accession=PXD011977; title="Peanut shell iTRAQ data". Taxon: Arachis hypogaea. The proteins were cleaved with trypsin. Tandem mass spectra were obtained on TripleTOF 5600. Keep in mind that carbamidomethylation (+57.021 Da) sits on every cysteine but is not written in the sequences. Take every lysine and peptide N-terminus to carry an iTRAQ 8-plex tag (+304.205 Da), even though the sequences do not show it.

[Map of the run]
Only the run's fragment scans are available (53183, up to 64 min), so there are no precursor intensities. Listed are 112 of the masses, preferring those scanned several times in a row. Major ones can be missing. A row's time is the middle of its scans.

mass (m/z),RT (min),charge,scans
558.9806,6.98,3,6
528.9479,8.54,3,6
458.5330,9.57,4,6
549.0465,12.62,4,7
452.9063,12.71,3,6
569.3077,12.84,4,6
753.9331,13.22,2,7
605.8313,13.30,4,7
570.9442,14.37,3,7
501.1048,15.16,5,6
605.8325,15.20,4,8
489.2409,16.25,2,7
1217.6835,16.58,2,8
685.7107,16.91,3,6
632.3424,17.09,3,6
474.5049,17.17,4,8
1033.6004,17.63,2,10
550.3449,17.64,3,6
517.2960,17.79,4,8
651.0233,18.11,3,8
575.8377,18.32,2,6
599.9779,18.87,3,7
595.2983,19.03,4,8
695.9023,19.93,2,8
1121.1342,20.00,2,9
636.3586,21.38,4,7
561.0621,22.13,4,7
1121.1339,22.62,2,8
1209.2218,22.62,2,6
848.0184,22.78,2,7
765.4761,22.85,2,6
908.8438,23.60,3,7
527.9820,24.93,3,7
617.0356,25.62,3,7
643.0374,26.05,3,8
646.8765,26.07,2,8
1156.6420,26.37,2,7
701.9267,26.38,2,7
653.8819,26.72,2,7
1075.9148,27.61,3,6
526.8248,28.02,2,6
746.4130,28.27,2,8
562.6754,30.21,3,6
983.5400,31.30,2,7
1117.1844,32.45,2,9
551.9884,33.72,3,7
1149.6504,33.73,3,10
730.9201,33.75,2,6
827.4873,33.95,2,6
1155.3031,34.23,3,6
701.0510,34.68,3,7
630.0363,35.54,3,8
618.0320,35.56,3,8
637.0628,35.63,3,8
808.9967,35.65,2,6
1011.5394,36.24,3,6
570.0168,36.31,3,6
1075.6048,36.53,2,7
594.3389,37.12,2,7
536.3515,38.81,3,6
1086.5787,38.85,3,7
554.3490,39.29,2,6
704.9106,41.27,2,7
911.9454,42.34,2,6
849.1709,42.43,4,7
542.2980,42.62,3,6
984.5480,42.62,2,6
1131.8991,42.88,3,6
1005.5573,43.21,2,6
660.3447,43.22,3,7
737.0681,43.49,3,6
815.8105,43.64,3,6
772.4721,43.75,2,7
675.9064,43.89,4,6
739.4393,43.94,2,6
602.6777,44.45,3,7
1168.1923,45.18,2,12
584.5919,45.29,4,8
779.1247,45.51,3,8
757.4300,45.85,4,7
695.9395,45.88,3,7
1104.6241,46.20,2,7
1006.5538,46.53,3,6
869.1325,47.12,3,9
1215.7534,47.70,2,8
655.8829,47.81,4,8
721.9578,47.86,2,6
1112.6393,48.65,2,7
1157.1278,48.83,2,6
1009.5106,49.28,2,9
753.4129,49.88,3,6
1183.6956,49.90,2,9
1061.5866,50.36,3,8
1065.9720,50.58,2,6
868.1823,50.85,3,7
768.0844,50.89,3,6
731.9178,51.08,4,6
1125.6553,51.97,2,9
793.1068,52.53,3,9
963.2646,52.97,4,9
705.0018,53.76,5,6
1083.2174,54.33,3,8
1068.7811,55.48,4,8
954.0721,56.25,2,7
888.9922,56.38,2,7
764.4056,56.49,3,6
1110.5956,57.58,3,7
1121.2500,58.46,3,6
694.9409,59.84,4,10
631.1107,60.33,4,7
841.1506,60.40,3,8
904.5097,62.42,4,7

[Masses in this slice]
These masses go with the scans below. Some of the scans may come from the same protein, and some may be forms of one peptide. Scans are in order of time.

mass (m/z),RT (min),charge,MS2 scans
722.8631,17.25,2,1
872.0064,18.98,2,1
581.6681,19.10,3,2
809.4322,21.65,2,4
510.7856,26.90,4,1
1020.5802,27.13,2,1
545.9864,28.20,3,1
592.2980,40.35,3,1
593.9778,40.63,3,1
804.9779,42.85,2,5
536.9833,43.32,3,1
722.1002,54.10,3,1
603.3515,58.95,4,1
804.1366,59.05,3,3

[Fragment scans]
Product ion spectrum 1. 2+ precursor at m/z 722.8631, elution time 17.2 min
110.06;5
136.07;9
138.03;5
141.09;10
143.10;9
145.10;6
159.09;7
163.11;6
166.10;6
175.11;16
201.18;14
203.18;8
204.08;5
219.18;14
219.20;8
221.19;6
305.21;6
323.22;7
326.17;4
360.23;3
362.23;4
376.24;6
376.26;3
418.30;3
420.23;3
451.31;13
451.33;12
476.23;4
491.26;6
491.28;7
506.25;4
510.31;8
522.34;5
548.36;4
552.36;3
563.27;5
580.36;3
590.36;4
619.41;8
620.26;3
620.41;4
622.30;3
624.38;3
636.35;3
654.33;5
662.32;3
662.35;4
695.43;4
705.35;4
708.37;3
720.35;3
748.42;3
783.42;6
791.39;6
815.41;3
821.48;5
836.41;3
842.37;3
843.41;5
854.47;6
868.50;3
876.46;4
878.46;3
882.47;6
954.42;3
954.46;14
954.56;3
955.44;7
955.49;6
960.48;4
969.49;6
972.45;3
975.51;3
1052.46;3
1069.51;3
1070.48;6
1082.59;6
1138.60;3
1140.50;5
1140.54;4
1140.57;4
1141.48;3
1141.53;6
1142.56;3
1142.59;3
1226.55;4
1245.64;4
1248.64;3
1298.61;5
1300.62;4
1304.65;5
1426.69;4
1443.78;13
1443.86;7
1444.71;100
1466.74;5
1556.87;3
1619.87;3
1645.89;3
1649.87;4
Peptide: ADYEVSWDR [high, 90%]
Protein: Uncharacterized protein (Ahy_B06g085922, A0A444YW27)
Explained peaks:
476.23 → y3
491.28 → b2
563.27 → y4
654.33 → b3
662.32 → y5
882.47 → b5
954.42 → y7
969.49 → b6
1052.46 → y8-17
1444.71 → p

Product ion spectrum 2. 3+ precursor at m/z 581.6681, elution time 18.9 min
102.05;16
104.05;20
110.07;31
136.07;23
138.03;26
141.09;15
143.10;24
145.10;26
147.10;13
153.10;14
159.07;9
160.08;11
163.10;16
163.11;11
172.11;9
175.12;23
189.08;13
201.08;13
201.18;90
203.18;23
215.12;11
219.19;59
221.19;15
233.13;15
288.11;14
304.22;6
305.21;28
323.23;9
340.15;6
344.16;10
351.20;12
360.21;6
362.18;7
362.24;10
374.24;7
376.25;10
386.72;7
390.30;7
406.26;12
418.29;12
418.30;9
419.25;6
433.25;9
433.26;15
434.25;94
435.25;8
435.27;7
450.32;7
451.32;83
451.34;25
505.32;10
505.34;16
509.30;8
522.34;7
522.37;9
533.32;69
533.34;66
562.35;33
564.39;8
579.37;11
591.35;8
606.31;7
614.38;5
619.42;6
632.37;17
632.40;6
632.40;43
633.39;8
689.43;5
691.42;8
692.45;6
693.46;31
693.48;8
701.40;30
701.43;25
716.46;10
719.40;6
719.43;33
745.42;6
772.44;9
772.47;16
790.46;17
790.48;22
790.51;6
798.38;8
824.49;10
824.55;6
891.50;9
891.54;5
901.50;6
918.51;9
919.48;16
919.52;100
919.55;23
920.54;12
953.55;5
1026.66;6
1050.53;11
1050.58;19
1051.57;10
Peptide: EVVSAEMIEK [very high, 99%]
Protein: Uncharacterized protein (Ahy_A09g045256, A0A445BLY8)
Explained peaks:
406.26 → a1
434.25 → b1
451.32 → y1
505.32 → a2
533.32 → b2
562.35 → y2-18
614.38 → b3-18
632.40 → b3
693.46 → y3
701.40 → b4-18
719.43 → b4
772.44 → b5-18
790.46 → b5
824.49 → y4
901.50 → b6-18
919.52 → b6
953.55 → y5
1050.53 → b7

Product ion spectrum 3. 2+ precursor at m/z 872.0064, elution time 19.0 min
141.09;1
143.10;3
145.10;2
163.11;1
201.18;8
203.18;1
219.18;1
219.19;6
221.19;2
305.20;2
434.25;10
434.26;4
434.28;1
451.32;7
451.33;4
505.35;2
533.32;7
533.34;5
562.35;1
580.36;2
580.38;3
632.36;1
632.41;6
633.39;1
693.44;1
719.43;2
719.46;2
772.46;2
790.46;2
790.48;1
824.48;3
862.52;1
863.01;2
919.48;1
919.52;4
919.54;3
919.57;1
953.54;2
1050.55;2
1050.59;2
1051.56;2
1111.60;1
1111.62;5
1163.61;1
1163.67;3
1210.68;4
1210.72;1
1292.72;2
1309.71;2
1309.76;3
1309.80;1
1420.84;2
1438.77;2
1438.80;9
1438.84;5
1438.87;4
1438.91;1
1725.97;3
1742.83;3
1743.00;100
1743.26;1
Same neutral mass as scan 2, in a different charge state and at about the same time. The peaks in common include that scan's b4, b5, b6, b7, y1, y3, y4 and y5.
Peptide: EVVSAEMIEK [very high, 99%]
Protein: Uncharacterized protein (Ahy_A09g045256, A0A445BLY8)
Explained peaks:
434.25 → b1
451.32 → y1
533.32 → b2
562.35 → y2-18
580.36 → y2
693.44 → y3
719.43 → b4
772.46 → b5-18
790.46 → b5
824.48 → y4
863.01 → p-18^2
919.52 → b6
953.54 → y5
1050.55 → b7
1111.60 → y7
1163.61 → b8
1210.68 → y8
1292.72 → y9-17
1309.71 → y9

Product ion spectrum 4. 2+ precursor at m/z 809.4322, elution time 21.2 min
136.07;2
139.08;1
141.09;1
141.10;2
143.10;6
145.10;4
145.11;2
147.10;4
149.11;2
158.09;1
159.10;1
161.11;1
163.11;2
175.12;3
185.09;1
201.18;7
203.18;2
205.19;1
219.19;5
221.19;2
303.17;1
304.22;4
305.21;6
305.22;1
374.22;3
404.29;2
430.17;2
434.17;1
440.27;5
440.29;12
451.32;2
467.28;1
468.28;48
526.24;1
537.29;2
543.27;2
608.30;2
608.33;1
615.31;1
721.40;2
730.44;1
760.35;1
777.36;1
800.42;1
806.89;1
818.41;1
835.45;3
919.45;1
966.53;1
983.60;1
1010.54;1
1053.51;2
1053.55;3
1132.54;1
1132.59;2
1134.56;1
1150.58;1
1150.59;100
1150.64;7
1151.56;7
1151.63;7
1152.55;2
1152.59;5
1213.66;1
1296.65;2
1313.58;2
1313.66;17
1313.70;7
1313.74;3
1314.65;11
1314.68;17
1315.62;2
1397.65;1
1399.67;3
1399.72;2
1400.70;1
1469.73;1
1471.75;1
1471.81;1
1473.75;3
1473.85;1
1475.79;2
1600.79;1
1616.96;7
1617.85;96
Peptide: YPSMNLAYAAGR [very high, 99%]
Protein: 1-deoxy-D-xylulose-5-phosphate reductoisomerase (Ahy_A01g001970, A0A445EQ23)
Explained peaks:
175.12 → y1
303.17 → y3
374.22 → y4
440.29 → a1
468.28 → b1
537.29 → y5
608.33 → y6
721.40 → y7
800.42 → p-18^2
818.41 → y8-17
835.45 → y8
1010.54 → b6
1053.51 → y10
1132.54 → y11-18
1150.58 → y11
1617.85 → p

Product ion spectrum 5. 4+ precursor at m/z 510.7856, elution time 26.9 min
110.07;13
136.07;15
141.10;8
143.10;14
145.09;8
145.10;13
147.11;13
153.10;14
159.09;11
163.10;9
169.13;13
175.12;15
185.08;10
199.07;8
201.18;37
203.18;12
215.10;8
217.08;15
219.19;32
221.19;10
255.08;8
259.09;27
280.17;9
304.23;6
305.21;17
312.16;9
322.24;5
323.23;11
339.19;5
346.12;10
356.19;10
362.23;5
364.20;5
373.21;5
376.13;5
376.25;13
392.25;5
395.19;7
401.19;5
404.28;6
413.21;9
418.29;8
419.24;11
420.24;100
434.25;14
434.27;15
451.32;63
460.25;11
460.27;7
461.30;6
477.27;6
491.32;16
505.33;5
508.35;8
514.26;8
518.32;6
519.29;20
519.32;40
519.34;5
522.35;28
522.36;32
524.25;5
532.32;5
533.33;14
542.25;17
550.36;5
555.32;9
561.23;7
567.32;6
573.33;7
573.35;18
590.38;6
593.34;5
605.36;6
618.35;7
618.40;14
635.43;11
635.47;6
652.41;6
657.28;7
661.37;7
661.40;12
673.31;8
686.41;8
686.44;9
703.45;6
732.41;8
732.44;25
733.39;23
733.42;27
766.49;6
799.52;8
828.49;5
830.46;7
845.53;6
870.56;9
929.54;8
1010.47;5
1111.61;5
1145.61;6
Peptide: DVVDPVTDEMLAK [very high, 99%]
Protein: DNA replication licensing factor MCM2 (Ahy_A01g001093, A0A445EM19)
Explained peaks:
392.25 → a1
413.21 → DPVT internal
420.24 → b1
451.32 → y1
491.32 → a2
505.33 → y2-17
519.32 → b2
522.35 → y2
542.25 → PVTDE internal
590.38 → a3
635.43 → y3
733.39 → b4
766.49 → y4
830.46 → b5
929.54 → b6
1111.61 → y7
1145.61 → b8

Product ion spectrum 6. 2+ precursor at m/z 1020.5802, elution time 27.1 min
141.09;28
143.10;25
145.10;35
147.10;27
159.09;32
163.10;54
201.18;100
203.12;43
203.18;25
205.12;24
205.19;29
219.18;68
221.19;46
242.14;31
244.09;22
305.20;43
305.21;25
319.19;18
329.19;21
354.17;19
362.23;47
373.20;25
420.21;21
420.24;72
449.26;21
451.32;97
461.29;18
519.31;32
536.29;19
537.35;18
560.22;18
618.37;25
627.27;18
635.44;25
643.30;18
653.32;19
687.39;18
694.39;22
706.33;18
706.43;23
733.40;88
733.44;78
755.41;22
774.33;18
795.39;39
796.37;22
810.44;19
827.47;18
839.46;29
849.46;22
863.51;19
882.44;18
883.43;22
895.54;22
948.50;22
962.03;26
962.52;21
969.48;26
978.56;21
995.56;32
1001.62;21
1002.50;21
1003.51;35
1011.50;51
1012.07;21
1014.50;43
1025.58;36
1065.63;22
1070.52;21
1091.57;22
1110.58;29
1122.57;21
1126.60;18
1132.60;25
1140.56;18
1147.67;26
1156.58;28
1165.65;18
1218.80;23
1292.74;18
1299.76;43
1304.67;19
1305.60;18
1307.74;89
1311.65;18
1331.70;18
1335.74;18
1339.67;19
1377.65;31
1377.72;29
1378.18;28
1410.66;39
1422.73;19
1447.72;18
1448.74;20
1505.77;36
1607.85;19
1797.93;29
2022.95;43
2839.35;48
Same neutral mass as scan 5, in a different charge state and at about the same time. Shared peaks include that scan's b1, b2, b4, y1 and y3.
Peptide: DVVDPVTDEMLAK [very high, 99%]
Protein: DNA replication licensing factor MCM2 (Ahy_A01g001093, A0A445EM19)
Explained peaks:
305.21 → tag ion
420.24 → b1
451.32 → y1
519.31 → b2
618.37 → b3
635.44 → y3
733.40 → b4
895.54 → y5
1012.07 → p-17^2
1307.74 → y9
1422.73 → y10

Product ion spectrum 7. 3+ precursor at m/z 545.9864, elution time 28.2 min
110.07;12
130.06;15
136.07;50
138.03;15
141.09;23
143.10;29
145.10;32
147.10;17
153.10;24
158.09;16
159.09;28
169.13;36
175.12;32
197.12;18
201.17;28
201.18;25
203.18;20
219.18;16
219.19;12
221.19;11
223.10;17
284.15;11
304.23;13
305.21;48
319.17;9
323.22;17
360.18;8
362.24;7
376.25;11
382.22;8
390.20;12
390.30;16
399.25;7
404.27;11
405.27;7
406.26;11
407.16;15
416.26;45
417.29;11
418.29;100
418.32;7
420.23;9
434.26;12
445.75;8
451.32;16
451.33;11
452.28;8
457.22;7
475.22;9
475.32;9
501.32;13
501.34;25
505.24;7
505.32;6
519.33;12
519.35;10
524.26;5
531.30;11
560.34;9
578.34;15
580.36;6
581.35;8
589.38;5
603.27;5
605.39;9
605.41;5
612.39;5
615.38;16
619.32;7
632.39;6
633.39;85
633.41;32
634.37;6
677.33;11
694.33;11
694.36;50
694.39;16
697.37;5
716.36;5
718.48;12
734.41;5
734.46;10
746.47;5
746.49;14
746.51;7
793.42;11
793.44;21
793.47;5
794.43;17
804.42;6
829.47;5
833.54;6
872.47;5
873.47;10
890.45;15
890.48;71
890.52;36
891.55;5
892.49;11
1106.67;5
Peptide: ITNLPVYDQIR [very high, 99%]
Protein: DNA replication licensing factor MCM2 (Ahy_A01g001093, A0A445EM19)
Explained peaks:
390.30 → a1
407.16 → YDQ internal
416.26 → y3
418.29 → b1
445.75 → y7^2
475.22 → PVYD internal
501.34 → b2-18
519.35 → b2
531.30 → y4
605.39 → a3
615.38 → b3-18
633.39 → b3
677.33 → y5-17
694.36 → y5
716.36 → PVYDQI internal
718.48 → a4
746.47 → b4
793.42 → y6
872.47 → y7-18
873.47 → y7-17
890.48 → y7

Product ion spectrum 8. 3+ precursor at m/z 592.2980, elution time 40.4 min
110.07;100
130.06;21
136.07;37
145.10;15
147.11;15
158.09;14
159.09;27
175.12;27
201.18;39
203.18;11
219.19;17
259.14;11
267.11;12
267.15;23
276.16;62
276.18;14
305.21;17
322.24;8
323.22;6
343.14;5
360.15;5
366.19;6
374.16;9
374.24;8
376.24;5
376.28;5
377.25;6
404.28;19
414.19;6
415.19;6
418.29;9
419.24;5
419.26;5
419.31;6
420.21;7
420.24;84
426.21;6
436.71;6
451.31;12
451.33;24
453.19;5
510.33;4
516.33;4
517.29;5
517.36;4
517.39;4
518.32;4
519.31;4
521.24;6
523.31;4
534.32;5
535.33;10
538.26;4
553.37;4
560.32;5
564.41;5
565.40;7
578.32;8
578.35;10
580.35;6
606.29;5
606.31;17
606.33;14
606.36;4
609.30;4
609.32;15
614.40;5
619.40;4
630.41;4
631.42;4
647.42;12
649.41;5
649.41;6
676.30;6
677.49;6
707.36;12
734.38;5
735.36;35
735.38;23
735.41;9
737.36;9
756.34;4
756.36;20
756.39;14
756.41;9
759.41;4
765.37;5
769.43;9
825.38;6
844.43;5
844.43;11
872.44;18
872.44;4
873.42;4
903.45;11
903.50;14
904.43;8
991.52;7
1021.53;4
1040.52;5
Peptide: DWEHFFAFDTR [very high, 99%]
Protein: Uncharacterized protein (Ahy_B06g085922, A0A444YW27)
Explained peaks:
175.12 → y1
259.14 → y2-17
276.16 → y2
305.21 → tag ion
374.16 → y3-17
420.24 → b1
436.71 → b4^2
453.19 → WEH internal
521.24 → y4-17
538.26 → y4
578.32 → a2
606.31 → b2
609.30 → y5
707.36 → a3
735.36 → b3
756.36 → y6
903.45 → y7

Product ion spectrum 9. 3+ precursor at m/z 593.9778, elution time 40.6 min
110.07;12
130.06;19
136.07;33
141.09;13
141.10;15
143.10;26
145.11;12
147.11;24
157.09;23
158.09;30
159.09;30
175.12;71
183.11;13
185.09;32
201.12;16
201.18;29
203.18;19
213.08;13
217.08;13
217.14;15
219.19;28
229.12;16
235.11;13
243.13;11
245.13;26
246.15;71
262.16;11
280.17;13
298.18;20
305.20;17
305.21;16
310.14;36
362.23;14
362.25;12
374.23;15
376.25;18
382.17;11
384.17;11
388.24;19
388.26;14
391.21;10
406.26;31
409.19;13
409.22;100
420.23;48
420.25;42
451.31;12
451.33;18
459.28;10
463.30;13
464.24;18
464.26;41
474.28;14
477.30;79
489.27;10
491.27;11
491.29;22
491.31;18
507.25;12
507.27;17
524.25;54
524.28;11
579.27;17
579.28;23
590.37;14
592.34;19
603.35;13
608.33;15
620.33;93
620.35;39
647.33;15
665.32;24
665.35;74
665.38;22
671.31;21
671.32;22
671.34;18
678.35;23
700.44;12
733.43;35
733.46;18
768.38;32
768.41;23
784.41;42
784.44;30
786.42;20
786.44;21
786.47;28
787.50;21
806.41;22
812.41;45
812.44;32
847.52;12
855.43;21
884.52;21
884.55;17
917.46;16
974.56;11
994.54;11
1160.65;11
Peptide: DSTGFLSPFN[Deamidated]FSR [very high, 99%]
Protein: mannitol dehydrogenase (Ahy_Scaffold1g107482, A0A444WW01)
Explained peaks:
245.13 → y2-17
262.16 → y2
391.21 → y3-18
409.22 → y3
420.25 → b1
489.27 → b2-18
507.27 → b2
524.25 → y4
608.33 → b3
647.33 → b4-18
665.35 → b4
671.31 → y5
768.38 → y6
812.41 → b5
994.54 → b7-18

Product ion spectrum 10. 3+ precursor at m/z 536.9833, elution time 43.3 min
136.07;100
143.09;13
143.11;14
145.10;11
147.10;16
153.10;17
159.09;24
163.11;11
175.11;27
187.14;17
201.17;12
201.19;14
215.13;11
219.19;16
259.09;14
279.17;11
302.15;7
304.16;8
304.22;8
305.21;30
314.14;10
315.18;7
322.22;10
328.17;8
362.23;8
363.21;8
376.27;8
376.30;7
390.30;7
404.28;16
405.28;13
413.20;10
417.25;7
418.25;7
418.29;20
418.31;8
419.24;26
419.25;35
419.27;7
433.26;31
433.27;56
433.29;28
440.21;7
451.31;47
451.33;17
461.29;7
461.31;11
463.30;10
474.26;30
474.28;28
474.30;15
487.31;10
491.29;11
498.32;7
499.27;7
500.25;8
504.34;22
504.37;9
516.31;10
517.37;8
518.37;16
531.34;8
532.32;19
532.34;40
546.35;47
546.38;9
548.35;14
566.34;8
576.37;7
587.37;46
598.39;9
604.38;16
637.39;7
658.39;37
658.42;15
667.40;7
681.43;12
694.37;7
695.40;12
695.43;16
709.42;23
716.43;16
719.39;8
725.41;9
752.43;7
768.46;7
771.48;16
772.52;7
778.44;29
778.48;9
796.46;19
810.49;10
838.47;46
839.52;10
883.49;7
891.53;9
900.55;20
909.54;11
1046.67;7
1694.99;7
Peptide: QLYELALGLER [very high, 99%]
Protein: Uncharacterized protein (Ahy_A09g045256, A0A445BLY8)
Explained peaks:
304.16 → y2
405.28 → a1
417.25 → y3
433.27 → b1
474.26 → y4
518.37 → a2
546.35 → b2
658.39 → y6
681.43 → a3
709.42 → b3
771.48 → y7
838.47 → b4
883.49 → y8-17

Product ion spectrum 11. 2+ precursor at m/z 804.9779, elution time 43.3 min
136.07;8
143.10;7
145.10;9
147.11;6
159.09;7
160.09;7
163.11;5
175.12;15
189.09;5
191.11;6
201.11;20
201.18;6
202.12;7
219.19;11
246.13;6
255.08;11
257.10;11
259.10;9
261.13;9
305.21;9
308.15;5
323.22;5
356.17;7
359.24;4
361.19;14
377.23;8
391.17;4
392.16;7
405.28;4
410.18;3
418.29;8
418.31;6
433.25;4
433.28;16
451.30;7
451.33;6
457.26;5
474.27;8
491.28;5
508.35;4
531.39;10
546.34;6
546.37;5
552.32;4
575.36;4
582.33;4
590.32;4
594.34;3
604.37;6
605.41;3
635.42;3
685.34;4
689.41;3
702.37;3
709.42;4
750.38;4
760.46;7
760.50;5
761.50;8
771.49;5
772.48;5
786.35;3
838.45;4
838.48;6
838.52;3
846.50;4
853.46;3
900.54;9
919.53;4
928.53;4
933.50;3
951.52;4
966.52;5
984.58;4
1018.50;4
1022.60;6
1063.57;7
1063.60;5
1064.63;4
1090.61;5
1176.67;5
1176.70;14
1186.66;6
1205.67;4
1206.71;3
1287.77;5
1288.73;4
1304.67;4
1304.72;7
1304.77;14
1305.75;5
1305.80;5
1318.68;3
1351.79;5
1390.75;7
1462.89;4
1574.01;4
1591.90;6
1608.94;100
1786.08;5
The same neutral mass as scan 10, in a different charge state and at about the same time. Recurring here: that scan's b1, b3, b4 and y4.
Peptide: QLYELALGLER [high, 90%]
Protein: Uncharacterized protein (Ahy_A09g045256, A0A445BLY8)
Explained peaks:
377.23 → y7-18^2
405.28 → a1
433.28 → b1
474.27 → y4
709.42 → b3
838.45 → b4
1022.60 → b6
1063.57 → y9
1176.67 → y10
1287.77 → b9-18
1288.73 → b9-17
1305.75 → b9

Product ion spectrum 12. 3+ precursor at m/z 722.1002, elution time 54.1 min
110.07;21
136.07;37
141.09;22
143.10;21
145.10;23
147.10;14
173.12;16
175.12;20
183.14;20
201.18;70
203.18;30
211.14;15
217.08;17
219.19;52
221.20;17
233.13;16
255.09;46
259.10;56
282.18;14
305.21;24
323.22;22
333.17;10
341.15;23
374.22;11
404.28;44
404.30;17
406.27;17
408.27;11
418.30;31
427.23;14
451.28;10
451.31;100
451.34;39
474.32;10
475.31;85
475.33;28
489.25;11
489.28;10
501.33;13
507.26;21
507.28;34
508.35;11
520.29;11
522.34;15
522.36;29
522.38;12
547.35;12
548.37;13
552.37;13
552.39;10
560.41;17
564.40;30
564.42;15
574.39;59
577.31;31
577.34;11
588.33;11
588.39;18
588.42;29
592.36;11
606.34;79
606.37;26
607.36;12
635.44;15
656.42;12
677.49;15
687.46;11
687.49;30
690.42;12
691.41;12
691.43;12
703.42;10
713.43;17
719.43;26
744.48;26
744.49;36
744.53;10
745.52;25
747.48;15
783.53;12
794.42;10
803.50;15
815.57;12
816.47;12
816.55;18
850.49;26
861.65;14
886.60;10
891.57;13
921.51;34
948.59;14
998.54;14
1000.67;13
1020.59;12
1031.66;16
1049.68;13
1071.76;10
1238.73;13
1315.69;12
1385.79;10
Peptide: IGIVGFGTFGQFLAK as its M+1 isotope [moderate, 75%]; alternatively IGIVGFGTFGQ[Deamidated]FLAK [very low, 20%]
Protein: Prephenate dehydrogenase (PDH, A0A217FAR5)
Explained peaks (top candidate):
418.30 → b1
451.31 → y1
475.31 → b2
522.36 → y2
560.41 → a3
588.39 → b3
635.44 → y3
687.46 → b4
744.49 → b5
891.57 → b6
948.59 → b7

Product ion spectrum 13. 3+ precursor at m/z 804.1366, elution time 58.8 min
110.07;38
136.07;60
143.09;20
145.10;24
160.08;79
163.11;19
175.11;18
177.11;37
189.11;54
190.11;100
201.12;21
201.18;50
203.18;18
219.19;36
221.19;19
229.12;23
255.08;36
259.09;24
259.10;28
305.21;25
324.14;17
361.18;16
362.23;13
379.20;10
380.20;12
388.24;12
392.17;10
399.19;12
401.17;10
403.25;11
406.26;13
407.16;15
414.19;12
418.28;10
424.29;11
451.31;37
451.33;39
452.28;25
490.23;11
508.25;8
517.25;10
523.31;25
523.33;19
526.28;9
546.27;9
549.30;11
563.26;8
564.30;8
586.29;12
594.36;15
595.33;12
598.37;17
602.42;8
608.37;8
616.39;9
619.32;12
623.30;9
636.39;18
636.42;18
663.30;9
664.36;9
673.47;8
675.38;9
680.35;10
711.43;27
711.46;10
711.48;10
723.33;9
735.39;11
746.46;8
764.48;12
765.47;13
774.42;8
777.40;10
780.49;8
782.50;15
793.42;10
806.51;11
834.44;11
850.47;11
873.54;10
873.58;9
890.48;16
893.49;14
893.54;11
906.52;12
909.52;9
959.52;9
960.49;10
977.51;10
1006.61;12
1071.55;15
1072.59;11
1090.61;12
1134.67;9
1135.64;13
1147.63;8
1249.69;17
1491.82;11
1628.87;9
Peptide: FAIQELENLEHALFK [high, 90%]
Protein: Prephenate dehydrogenase (PDH, A0A217FAR5)
Explained peaks:
424.29 → a1
451.33 → y1
452.28 → b1
523.31 → b2
636.39 → b3
711.48 → y3
746.46 → b4-18
765.47 → y4-17
782.50 → y4
850.47 → b12^2
893.49 → b5
1006.61 → b6
1135.64 → b7
1249.69 → b8
1491.82 → b10
1628.87 → b11

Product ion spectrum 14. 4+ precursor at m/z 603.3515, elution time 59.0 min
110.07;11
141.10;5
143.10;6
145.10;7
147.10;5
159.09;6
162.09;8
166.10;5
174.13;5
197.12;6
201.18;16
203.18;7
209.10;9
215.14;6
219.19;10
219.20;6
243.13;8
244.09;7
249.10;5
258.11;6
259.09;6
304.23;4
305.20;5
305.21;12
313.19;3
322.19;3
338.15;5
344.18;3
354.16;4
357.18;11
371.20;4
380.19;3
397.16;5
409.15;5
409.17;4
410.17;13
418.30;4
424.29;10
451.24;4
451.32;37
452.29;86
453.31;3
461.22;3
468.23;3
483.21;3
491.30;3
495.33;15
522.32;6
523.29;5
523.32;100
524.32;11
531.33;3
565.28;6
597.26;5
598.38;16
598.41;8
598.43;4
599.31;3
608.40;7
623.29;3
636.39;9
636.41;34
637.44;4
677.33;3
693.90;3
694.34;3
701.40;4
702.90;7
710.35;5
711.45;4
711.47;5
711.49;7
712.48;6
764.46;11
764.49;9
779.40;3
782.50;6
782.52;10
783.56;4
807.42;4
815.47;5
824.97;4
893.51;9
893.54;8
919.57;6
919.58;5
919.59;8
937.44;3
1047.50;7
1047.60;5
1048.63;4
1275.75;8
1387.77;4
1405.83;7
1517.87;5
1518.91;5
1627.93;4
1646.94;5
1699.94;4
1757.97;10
Same neutral mass as scan 13, in a different charge state and at about the same time. The peaks in common include that scan's b1, b2, b5, y3 and y4.
Peptide: FAIQELENLEHALFK [very high, 99%]
Protein: Prephenate dehydrogenase (PDH, A0A217FAR5)
Explained peaks:
258.11 → QE internal
357.18 → LEN internal
424.29 → a1
451.32 → y1
452.29 → b1
495.33 → a2
523.32 → b2
598.38 → y2
608.40 → a3
636.41 → b3
693.90 → y9-18^2
702.90 → y9^2
711.47 → y3
764.46 → b4
782.50 → y4
893.51 → b5
919.57 → y5
1048.63 → y6
1275.75 → y8
1387.77 → y9-17
1517.87 → y10
1757.97 → y12-17

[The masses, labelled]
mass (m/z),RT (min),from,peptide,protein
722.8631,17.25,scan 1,ADYEVSWDR,Uncharacterized protein (A0A444YW27)
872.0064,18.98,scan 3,EVVSAEMIEK,Uncharacterized protein (A0A445BLY8)
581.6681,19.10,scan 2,EVVSAEMIEK,Uncharacterized protein (A0A445BLY8)
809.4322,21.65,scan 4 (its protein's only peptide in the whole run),YPSMNLAYAAGR,1-deoxy-D-xylulose-5-phosphate reductoisomerase (A0A445EQ23) (rests on one peptide)
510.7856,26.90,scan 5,DVVDPVTDEMLAK,DNA replication licensing factor MCM2 (A0A445EM19)
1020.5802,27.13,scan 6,DVVDPVTDEMLAK,DNA replication licensing factor MCM2 (A0A445EM19)
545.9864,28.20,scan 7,ITNLPVYDQIR,DNA replication licensing factor MCM2 (A0A445EM19)
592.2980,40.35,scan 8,DWEHFFAFDTR,Uncharacterized protein (A0A444YW27)
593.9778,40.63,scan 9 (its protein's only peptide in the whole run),DSTGFLSPFN[Deamidated]FSR,mannitol dehydrogenase (A0A444WW01) (rests on one peptide)
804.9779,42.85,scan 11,QLYELALGLER,Uncharacterized protein (A0A445BLY8)
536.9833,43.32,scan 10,QLYELALGLER,Uncharacterized protein (A0A445BLY8)
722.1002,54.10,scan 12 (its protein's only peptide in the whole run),IGIVGFGTFGQFLAK as its M+1 isotope (uncertain),PDH (rests on one peptide)
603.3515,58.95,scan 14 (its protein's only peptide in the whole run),FAIQELENLEHALFK,PDH (rests on one peptide)
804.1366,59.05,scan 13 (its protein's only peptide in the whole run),FAIQELENLEHALFK,PDH (rests on one peptide)

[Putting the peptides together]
- Scans 1 and 8: 2 peptides of Uncharacterized protein (Ahy_B06g085922, A0A444YW27). These scans cover residues 163-173 and 280-288 of its 382 residues.
- Scans 2, 3, 10 and 11: 2 peptides of Uncharacterized protein (Ahy_A09g045256, A0A445BLY8). These scans cover residues 287-297 and 417-426 of its 875 residues.
- Scans 5, 6 and 7: 2 peptides of DNA replication licensing factor MCM2 (Ahy_A01g001093, A0A445EM19). These scans cover residues 312-322 and 692-704 of its 936 residues.
- Scans 12, 13 and 14: 2 peptides of Prephenate dehydrogenase (PDH, A0A217FAR5). These scans cover residues 11-25 and 235-249 of its 269 residues.